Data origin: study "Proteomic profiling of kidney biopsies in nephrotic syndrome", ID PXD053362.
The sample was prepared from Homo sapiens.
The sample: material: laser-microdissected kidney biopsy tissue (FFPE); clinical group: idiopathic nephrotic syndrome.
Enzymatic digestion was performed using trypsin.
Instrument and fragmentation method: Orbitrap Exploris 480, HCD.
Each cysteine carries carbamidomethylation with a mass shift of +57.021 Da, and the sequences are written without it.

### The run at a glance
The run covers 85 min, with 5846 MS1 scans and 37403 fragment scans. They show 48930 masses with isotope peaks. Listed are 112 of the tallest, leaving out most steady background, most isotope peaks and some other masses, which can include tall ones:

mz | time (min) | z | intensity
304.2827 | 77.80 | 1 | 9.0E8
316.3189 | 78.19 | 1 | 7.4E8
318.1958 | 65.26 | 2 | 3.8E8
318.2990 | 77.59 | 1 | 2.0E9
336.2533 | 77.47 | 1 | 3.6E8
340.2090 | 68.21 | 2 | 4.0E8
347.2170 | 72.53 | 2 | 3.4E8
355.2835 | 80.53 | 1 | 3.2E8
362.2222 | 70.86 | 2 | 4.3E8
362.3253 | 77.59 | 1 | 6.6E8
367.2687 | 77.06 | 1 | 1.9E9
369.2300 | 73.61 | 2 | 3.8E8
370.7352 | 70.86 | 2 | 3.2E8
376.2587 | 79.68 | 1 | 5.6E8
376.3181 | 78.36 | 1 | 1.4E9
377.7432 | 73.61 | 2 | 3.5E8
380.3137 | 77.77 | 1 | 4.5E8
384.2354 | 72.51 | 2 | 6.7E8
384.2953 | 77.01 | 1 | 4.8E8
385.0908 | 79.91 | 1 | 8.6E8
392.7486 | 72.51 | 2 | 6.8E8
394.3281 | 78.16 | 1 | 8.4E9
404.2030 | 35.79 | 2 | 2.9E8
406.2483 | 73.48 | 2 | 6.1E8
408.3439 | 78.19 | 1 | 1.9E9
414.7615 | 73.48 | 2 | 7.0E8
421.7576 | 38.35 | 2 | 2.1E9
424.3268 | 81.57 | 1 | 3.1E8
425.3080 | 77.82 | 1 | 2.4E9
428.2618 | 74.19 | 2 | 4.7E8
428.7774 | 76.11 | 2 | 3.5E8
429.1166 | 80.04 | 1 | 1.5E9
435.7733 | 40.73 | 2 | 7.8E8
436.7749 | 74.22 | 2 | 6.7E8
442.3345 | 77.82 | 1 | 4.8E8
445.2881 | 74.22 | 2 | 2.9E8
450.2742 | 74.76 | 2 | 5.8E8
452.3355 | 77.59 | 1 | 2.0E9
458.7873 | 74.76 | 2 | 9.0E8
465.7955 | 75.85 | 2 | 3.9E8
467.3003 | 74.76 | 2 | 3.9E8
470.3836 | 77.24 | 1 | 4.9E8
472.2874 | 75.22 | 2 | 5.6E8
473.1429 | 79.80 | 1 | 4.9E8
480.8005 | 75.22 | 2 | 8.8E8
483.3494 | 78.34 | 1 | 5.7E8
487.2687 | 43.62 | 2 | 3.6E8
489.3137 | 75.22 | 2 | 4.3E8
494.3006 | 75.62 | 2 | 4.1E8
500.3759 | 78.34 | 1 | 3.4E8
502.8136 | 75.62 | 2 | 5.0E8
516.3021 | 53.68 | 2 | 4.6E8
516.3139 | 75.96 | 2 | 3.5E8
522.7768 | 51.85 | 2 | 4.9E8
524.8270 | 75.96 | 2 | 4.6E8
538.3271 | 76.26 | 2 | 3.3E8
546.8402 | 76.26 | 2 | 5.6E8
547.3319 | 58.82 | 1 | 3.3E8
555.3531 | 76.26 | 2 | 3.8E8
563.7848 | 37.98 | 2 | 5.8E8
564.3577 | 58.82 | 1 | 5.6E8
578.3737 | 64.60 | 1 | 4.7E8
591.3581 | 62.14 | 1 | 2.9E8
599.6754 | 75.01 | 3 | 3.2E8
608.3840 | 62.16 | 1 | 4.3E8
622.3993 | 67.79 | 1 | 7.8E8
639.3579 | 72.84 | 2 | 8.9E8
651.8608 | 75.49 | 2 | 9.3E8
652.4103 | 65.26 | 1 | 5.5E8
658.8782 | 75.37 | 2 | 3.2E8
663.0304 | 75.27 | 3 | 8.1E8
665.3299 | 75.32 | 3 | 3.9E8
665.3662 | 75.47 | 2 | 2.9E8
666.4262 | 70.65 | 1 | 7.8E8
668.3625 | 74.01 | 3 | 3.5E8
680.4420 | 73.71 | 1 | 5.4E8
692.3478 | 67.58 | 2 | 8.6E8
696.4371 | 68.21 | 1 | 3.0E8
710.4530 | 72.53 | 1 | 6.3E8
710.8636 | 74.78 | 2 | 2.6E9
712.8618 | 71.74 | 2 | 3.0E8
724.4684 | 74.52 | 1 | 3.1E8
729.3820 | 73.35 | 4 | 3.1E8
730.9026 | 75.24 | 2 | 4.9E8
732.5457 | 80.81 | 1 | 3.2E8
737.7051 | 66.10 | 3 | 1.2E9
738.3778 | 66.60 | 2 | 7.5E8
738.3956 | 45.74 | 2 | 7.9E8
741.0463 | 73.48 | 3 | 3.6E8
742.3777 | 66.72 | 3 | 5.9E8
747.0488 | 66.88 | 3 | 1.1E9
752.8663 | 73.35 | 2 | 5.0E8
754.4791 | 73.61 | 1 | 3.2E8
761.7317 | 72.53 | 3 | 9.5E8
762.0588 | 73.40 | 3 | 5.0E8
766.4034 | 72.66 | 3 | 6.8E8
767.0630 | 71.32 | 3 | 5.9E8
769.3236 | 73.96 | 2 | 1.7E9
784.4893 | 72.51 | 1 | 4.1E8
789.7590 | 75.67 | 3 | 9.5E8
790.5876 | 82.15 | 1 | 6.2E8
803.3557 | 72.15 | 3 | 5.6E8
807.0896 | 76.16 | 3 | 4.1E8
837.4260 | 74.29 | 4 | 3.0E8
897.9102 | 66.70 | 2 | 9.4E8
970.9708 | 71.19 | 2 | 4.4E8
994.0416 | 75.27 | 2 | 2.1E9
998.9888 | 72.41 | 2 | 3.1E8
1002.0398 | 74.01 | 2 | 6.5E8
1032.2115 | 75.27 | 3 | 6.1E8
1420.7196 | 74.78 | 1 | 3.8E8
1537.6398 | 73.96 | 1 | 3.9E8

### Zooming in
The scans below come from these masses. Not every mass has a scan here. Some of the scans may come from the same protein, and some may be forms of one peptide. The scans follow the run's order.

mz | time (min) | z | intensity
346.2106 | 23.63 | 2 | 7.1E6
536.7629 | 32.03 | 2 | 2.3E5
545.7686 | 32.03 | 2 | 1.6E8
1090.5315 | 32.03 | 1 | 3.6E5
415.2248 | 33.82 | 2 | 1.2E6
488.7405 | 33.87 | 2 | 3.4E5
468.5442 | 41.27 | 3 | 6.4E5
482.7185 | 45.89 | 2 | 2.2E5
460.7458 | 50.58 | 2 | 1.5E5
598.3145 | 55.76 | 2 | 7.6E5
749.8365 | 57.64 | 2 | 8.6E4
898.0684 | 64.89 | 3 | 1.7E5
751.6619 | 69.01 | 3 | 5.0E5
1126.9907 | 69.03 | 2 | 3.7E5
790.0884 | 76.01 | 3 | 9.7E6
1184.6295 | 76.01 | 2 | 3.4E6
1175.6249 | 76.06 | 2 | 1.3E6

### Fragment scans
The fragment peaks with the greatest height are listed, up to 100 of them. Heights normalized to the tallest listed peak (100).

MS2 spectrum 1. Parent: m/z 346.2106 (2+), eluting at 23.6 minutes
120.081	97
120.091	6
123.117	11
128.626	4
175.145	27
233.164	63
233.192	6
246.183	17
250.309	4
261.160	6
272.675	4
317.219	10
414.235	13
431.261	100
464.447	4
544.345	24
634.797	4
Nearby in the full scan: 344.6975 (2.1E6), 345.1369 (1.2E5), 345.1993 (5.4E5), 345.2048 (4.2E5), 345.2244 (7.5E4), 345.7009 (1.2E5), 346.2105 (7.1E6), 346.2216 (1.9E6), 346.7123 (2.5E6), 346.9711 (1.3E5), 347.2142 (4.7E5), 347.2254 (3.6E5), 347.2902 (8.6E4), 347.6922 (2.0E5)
Rank 1: FLIGKGG, probability 0.85
Source protein: Vigilin (HDLBP, Q00341)
Fragment ions: {"imm. F": 120.08, "a2": 233.16, "b2": 261.16, "y6^2": 272.68, "y5-NH3": 414.24, "b4": 431.26, "y6": 544.35}

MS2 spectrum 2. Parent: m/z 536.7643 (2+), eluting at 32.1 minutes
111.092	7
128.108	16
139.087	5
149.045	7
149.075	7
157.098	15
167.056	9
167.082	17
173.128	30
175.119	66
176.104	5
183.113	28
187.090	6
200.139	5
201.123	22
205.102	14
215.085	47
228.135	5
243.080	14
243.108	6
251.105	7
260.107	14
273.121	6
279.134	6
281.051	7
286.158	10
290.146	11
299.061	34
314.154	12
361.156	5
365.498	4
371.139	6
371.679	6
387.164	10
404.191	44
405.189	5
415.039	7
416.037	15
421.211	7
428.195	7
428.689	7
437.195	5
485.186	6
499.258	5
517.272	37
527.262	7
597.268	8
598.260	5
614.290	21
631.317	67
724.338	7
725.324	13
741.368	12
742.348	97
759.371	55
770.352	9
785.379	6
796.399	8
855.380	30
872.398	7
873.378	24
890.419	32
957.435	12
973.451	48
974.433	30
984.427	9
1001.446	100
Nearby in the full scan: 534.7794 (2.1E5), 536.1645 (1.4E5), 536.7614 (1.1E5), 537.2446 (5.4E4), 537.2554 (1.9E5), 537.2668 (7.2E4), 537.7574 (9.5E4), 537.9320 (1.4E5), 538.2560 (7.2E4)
Rank 1: VT(-18.01)MQNLNDR, probability 0.85
Source protein: Keratin, type I cytoskeletal 10 (KRT10, P13645) (or a close relative), a common contaminant
Fragment ions: {"y1": 175.12, "b2": 183.11, "int. T(-18.01)M-CO": 187.09, "int. NL-CO": 200.14, "int. T(-18.01)M": 215.09, "int. NL": 228.14, "int. QN": 243.11, "int. MQ": 260.11, "y2-NH3": 273.12, "a3": 286.16, "y2": 290.15, "b3": 314.15, "y6-NH3^2": 371.68, "y3-NH3": 387.16, "y3": 404.19, "y7-NH3^2": 437.20, "y4-H2O": 499.26, "y4": 517.27, "y5-NH3": 614.29, "y5": 631.32, "y6-H2O": 741.37, "y6-NH3": 742.35, "y6": 759.37, "y7-H2O": 872.40, "y7-NH3": 873.38, "y7": 890.42, "y8": 973.45}

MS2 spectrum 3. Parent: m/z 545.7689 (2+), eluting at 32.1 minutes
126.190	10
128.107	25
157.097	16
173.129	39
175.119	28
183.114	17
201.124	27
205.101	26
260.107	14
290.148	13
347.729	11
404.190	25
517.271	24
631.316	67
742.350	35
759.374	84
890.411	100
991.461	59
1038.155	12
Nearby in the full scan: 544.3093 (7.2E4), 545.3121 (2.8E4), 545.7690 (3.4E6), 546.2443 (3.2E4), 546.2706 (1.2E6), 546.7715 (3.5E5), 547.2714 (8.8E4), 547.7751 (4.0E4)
Against scan 2, the neutral mass is about 18.01 Da heavier. Shared peaks include that scan's y1, y2, y3, y4, y5, y6 and y7. Moved by the same mass: that scan's b2 to 201.12, y8 to 991.46.
Rank 1: VTMQNLNDR, probability 0.99
Source protein: Keratin, type I cytoskeletal 10 (KRT10, P13645) (or a close relative), a common contaminant
Fragment ions: {"a2": 173.13, "y1": 175.12, "b2-H2O": 183.11, "b2": 201.12, "int. MQ": 260.11, "y2": 290.15, "y3": 404.19, "y4": 517.27, "y5": 631.32, "y6-NH3": 742.35, "y6": 759.37, "y7": 890.41, "y8": 991.46}

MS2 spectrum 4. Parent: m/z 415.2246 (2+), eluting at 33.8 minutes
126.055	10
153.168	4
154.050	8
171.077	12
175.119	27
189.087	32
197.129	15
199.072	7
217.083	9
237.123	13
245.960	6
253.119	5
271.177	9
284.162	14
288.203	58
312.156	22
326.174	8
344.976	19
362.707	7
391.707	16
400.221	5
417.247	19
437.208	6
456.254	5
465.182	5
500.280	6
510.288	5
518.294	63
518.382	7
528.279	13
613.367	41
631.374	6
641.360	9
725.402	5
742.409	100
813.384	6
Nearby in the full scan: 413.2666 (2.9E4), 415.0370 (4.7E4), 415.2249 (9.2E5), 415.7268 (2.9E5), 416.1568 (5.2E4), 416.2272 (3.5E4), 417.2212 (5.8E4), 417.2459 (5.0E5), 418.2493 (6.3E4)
Rank 1: SE(-18.01)ITELR, probability 0.20; SEIT(-18.01)ELR, probability 0.15; S(-18.01)EITELR, probability 0.05
The peaks do not settle the modification site.
Source protein: Keratin, type I cytoskeletal 10 (KRT10, P13645) (or a close relative), a common contaminant, if the peptide is right
Fragment ions for the leading candidate: {"a2": 171.08, "y1": 175.12, "b2": 199.07, "y2-NH3": 271.18, "a3": 284.16, "y2": 288.20, "b3": 312.16, "int. E(-18.01)IT": 326.17, "y6-H2O^2": 362.71, "y3-NH3": 400.22, "y3": 417.25, "y4-H2O": 500.28, "y4": 518.29, "y5-H2O": 613.37, "y5": 631.37, "y6": 742.41}

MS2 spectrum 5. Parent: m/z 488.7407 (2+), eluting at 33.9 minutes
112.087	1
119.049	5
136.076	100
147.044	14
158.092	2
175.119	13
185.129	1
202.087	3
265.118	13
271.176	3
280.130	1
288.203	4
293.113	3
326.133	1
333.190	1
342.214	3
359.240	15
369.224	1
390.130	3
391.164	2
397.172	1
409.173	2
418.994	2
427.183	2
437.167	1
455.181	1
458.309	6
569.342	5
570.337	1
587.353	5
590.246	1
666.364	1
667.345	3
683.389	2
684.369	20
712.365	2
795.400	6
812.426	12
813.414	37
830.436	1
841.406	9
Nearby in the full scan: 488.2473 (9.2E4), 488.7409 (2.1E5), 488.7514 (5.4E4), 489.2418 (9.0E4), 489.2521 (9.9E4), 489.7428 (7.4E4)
Rank 1: YEN(-17.03)EVALR, probability 0.75
Source protein: Keratin, type I cytoskeletal 10 (KRT10, P13645) (or a close relative), a common contaminant, if the peptide is right
Fragment ions: {"imm. R-NH3": 112.09, "imm. Y": 136.08, "y1-NH3": 158.09, "y1": 175.12, "int. AL": 185.13, "a2": 265.12, "y2-NH3": 271.18, "y2": 288.20, "b2": 293.11, "int. N(-17.03)EV": 326.13, "y3-NH3": 342.21, "y3": 359.24, "b3": 390.13, "int. N(-17.03)EVA": 397.17, "int. EN(-17.03)EV": 455.18, "y4": 458.31, "y5-H2O": 569.34, "y5": 587.35, "y6-H2O": 666.36, "y6-NH3": 667.35, "y6": 684.37, "y7-H2O": 795.40, "y7": 813.41}

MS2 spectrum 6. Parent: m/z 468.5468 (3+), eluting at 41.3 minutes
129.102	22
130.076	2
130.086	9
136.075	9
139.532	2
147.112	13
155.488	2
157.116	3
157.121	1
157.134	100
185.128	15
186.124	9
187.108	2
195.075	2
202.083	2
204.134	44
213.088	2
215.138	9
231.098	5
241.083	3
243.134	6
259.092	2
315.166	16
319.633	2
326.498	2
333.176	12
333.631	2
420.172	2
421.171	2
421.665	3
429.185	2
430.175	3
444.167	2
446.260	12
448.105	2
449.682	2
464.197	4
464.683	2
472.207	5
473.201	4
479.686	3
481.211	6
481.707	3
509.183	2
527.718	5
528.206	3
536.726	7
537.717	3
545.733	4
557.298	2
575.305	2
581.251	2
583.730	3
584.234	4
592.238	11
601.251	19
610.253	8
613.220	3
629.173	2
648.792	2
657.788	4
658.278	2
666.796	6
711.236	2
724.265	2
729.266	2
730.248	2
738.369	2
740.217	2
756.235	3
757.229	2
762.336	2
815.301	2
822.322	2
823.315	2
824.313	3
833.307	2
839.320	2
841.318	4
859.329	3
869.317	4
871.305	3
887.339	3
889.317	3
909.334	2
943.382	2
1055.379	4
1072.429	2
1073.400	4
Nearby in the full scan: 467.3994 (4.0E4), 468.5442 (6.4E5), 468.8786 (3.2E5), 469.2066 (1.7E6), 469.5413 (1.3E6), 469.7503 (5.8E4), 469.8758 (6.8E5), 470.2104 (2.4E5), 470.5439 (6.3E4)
Rank 1: ALEESNYELEGK with a sodium ion in place of a proton (+21.982 Da); the site is not settled, probability 0.90
Source protein: Keratin, type I cytoskeletal 10 (KRT10, P13645) (or a close relative), a common contaminant
Fragment ions: {"y1-H2O": 129.10, "y1-NH3": 130.09, "imm. Y": 136.08, "y1": 147.11, "a2": 157.13, "b2": 185.13, "y2-H2O": 186.12, "y2-NH3": 187.11, "int. SN": 202.08, "y2": 204.13, "int. LE-CO": 215.14, "int. LE": 243.13, "y3-H2O": 315.17, "y3": 333.18, "y4": 446.26, "y9-H2O^2": 536.73, "y9^2": 545.73, "y5-H2O": 557.30, "y5": 575.31, "y10-H2O^2": 601.25, "y10^2": 610.25, "y11-H2O^2": 657.79, "y11-NH3^2": 658.28, "y11^2": 666.80, "y6": 738.37}

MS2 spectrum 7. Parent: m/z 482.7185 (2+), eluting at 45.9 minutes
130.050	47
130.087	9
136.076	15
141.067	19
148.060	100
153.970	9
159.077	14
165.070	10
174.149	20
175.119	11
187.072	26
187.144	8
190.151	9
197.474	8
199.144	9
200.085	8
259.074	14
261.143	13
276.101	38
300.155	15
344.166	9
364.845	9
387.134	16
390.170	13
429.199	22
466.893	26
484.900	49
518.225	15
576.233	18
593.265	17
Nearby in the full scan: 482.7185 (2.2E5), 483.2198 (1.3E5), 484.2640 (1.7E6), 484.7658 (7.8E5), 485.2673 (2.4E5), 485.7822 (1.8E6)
Rank 1: ADLEM(+15.99)QIE, probability 0.99
Source protein: Keratin, type I cytoskeletal 10 (KRT10, P13645) (or a close relative), a common contaminant
Fragment ions: {"y1-H2O": 130.05, "y1": 148.06, "a2": 159.08, "b2": 187.07, "y2": 261.14, "int. M(+15.99)Q": 276.10, "b3": 300.16, "int. LEM(+15.99)": 390.17, "b4": 429.20, "y4-H2O": 518.23, "b5": 576.23}

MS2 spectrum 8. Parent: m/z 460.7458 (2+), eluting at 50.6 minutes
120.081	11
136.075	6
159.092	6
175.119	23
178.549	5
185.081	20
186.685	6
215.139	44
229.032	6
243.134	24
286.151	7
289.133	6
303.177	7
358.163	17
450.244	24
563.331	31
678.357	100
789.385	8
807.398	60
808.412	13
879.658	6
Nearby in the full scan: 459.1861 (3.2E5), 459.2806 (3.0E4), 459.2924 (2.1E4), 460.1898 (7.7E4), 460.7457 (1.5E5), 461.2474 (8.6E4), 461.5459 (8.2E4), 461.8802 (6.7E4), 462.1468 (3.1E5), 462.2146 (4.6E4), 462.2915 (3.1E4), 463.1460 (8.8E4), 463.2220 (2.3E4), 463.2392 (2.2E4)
Rank 1: LEDLFQR, probability 0.99
Source protein: Lysophospholipase D GDPD3 (GDPD3, Q7L5L3)
Fragment ions: {"imm. F": 120.08, "y1": 175.12, "a2": 215.14, "b2": 243.13, "y2-NH3": 286.15, "y2": 303.18, "b3": 358.16, "y3": 450.24, "y4": 563.33, "y5": 678.36, "y6-H2O": 789.39, "y6": 807.40}

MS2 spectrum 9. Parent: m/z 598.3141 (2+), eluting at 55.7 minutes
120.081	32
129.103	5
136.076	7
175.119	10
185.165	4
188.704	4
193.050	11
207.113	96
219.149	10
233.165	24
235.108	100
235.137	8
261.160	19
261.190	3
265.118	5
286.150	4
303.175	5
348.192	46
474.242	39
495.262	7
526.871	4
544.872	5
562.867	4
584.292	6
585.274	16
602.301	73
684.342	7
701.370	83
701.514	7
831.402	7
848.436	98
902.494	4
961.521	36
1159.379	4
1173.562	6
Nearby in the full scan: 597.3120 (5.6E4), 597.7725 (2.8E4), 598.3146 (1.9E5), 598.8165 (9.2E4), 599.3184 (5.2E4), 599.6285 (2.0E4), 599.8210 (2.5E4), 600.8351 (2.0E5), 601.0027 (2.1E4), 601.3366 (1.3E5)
Rank 1: SFLFVQGNQR, probability 0.99
Source protein: Collagen alpha-3(IV) chain (COL4A3, Q01955)
Fragment ions: {"imm. F": 120.08, "y1": 175.12, "a2": 207.11, "int. FL-CO": 233.17, "b2": 235.11, "int. FL": 261.16, "y2-NH3": 286.15, "y2": 303.18, "b3": 348.19, "y4": 474.24, "b4": 495.26, "y5-NH3": 585.27, "y5": 602.30, "y6-NH3": 684.34, "y6": 701.37, "y7": 848.44, "y8": 961.52}

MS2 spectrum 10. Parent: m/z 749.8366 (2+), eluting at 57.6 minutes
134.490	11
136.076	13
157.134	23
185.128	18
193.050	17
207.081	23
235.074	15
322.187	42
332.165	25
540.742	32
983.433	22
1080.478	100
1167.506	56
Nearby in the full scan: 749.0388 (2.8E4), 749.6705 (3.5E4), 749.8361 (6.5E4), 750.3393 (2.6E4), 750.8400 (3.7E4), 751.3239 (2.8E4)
Rank 1: ALM(+15.99)SPGSCLEDFR, probability 0.90
Source protein: Collagen alpha-4(IV) chain (COL4A4, P53420)
Fragment ions: {"a2": 157.13, "b2": 185.13, "int. M(+15.99)S-CO": 207.08, "int. M(+15.99)S": 235.07, "y2": 322.19, "b3": 332.17, "y9^2": 540.74, "y8": 983.43, "y9": 1080.48, "y10": 1167.51}

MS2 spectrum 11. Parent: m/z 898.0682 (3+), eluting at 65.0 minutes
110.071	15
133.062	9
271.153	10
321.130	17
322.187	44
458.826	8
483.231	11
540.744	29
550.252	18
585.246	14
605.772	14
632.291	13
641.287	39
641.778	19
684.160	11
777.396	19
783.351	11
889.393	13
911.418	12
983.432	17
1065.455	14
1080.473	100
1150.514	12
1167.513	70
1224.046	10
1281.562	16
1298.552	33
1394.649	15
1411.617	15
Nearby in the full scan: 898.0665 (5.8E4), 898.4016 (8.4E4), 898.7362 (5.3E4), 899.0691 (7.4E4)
Relative to scan 10, this peptide measures about 1193.52 Da heavier. The peaks in common include that scan's y2, y8, y9, y9^2 and y10.
Rank 1: LMHTGAGDQGGGQALMSPGSCLEDFR, probability 0.90
Source protein: Collagen alpha-4(IV) chain (COL4A4, P53420)
Fragment ions: {"imm. H": 110.07, "y2": 322.19, "b4": 483.23, "y9^2": 540.74, "b13^2": 605.77, "b14-H2O^2": 632.29, "b14^2": 641.29, "b8": 783.35, "b9": 911.42, "y8": 983.43, "b12-NH3": 1065.46, "y9": 1080.47, "y10": 1167.51, "b14": 1281.56, "y11": 1298.55, "b15": 1394.65, "y12": 1411.62}

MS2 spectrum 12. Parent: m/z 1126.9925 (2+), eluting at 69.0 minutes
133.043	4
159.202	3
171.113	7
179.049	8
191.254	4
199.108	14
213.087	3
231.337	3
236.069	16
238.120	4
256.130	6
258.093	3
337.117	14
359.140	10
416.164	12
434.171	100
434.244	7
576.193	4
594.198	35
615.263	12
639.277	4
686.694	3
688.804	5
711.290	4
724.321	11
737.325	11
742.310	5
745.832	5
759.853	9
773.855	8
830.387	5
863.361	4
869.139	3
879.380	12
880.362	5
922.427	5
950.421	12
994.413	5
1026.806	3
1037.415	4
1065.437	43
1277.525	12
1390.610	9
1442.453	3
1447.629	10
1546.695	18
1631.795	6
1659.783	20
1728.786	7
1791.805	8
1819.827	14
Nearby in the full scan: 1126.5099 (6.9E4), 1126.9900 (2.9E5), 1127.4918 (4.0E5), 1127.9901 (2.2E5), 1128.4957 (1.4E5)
Rank 1: APDAGGCLHADPDLGVLCPTGC, probability 0.99
Source protein: Fibrinogen beta chain (FGB, P02675)
Fragment ions: {"imm. C(cam)": 133.04, "int. LG": 171.11, "y1": 179.05, "int. PT": 199.11, "int. PD": 213.09, "y2": 236.07, "a3": 256.13, "int. CP": 258.09, "y3": 337.12, "int. CPT": 359.14, "y4-H2O": 416.16, "y4": 434.17, "y5-H2O": 576.19, "y5": 594.20, "b15^2": 724.32, "b8": 742.31, "b16^2": 773.86, "b17^2": 830.39, "y8": 863.36, "b9": 879.38, "a10": 922.43, "b10": 950.42, "b11": 1065.44, "b13": 1277.53, "b14": 1390.61, "b15": 1447.63, "b16": 1546.70, "a17": 1631.80, "b17": 1659.78, "b18": 1819.83}

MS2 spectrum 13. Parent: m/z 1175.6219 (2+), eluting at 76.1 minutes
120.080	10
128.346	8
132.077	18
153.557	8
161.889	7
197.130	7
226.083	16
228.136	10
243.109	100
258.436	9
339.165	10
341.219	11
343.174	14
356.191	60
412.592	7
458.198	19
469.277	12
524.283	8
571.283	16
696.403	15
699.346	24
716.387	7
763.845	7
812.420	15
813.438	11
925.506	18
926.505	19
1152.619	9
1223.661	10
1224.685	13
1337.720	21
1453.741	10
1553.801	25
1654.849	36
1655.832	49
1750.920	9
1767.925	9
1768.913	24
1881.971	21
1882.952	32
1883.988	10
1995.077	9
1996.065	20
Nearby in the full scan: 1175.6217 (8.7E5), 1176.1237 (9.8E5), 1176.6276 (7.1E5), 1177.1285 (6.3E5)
Rank 1: NQILNLTTDNANILLQIDN(-17.03)AR, probability 0.70
Source protein: Keratin, type I cytoskeletal 10 (KRT10, P13645) (or a close relative), a common contaminant, if the peptide is right
Fragment ions: {"b2-NH3": 226.08, "int. LN": 228.14, "b2": 243.11, "b3-NH3": 339.17, "int. ILN": 341.22, "y3": 343.17, "b3": 356.19, "y4": 458.20, "b4": 469.28, "y5": 571.28, "b6": 696.40, "y6": 699.35, "y7": 812.42, "y8": 925.51, "y8 iso1": 926.51, "y10": 1152.62, "y11": 1223.66, "y12": 1337.72, "y14": 1553.80, "y15": 1654.85, "y16-NH3": 1750.92, "y16": 1767.93, "y17": 1881.97, "y18": 1995.08, "y18 iso1": 1996.07}

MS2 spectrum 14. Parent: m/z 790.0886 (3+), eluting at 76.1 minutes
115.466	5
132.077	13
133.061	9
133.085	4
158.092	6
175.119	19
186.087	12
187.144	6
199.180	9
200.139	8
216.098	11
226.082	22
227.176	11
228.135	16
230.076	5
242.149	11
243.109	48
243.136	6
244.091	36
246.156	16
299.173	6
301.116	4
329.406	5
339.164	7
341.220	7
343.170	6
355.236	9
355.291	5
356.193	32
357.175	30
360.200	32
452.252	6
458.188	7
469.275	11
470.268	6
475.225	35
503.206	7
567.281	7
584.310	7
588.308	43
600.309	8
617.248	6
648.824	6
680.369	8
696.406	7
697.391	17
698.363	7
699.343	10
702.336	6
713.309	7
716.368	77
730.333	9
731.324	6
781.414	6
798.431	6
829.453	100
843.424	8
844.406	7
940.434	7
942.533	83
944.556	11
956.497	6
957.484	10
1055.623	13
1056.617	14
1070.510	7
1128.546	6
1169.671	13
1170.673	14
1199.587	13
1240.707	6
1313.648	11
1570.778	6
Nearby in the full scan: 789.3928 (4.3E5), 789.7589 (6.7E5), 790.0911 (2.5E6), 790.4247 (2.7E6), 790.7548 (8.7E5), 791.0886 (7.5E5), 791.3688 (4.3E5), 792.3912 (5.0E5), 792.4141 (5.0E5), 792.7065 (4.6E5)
Rank 1: NQILN(+0.98)LTTDNANILLQIDNAR, probability 0.95
Source protein: Keratin, type I cytoskeletal 10 (KRT10, P13645) (or a close relative), a common contaminant
Fragment ions: {"y1-NH3": 158.09, "y1": 175.12, "int. NA": 186.09, "int. IL-CO": 199.18, "int. NI-CO": 200.14, "b2-NH3": 226.08, "int. IL": 227.18, "int. NI": 228.14, "int. DN": 230.08, "int. QI": 242.15, "b2": 243.11, "y2": 246.16, "int. ANI": 299.17, "int. DNA": 301.12, "b3-NH3": 339.16, "int. NIL": 341.22, "y3-NH3": 343.17, "int. QIL": 355.24, "b3": 356.19, "int. QID": 357.18, "y3": 360.20, "b4-NH3": 452.25, "b4": 469.28, "y4": 475.23, "b5-NH3": 567.28, "b5": 584.31, "y5": 588.31, "b6-NH3": 680.37, "b6": 697.39, "y6-H2O": 698.36, "y6-NH3": 699.34, "y6": 716.37, "b7-NH3": 781.41, "b7": 798.43, "y7": 829.45, "y8": 942.53, "y9": 1055.62, "b10": 1128.55, "y10": 1169.67, "y10 iso1": 1170.67, "b11": 1199.59, "y11": 1240.71, "b12": 1313.65}

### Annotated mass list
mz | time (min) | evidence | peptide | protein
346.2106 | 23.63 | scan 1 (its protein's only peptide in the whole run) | FLIGKGG | HDLBP (rests on one peptide)
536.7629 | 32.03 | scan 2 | VT(-18.01)MQNLNDR | KRT10 (or a close relative), a contaminant
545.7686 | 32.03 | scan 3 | VTMQNLNDR | KRT10 (or a close relative), a contaminant
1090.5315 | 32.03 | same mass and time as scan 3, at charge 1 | VTMQNLNDR | KRT10 (or a close relative), a contaminant
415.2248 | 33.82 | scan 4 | SE(-18.01)ITELR (only a guess) | KRT10 (or a close relative), a contaminant, if the peptide is right
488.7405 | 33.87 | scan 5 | YEN(-17.03)EVALR (uncertain) | KRT10 (or a close relative), a contaminant, if the peptide is right
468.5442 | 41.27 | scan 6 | ALEESNYELEGK and a sodium ion in place of a proton (+21.982 Da), position not fixed by the fragments | KRT10 (or a close relative), a contaminant
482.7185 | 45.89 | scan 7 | ADLEM(+15.99)QIE | KRT10 (or a close relative), a contaminant
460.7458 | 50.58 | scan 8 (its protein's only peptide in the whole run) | LEDLFQR | GDPD3 (rests on one peptide)
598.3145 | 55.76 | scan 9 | SFLFVQGNQR | COL4A3
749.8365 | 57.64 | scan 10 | ALM(+15.99)SPGSCLEDFR | COL4A4
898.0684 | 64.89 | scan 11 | LMHTGAGDQGGGQALMSPGSCLEDFR | COL4A4
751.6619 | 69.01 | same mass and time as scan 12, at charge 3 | APDAGGCLHADPDLGVLCPTGC | FGB
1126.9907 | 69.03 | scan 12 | APDAGGCLHADPDLGVLCPTGC | FGB
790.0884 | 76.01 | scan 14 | NQILN(+0.98)LTTDNANILLQIDNAR | KRT10 (or a close relative), a contaminant
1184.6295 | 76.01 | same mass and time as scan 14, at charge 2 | NQILN(+0.98)LTTDNANILLQIDNAR | KRT10 (or a close relative), a contaminant
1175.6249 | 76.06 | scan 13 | NQILNLTTDNANILLQIDN(-17.03)AR (uncertain) | KRT10 (or a close relative), a contaminant, if the peptide is right

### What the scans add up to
- Scans 2, 3, 6, 7 and 14: 4 peptides of Keratin, type I cytoskeletal 10 (KRT10, P13645), a common contaminant. These scans cover residues 148-156, 166-177, 208-228 and 267-274 of its 584 residues. 2 of the peptides could also come from a close relative. Scans 4, 5 and 13 may belong here too.
- Scans 10 and 11: 2 peptides of Collagen alpha-4(IV) chain (COL4A4, P53420). These scans cover residues 1602-1627 of its 1690 residues.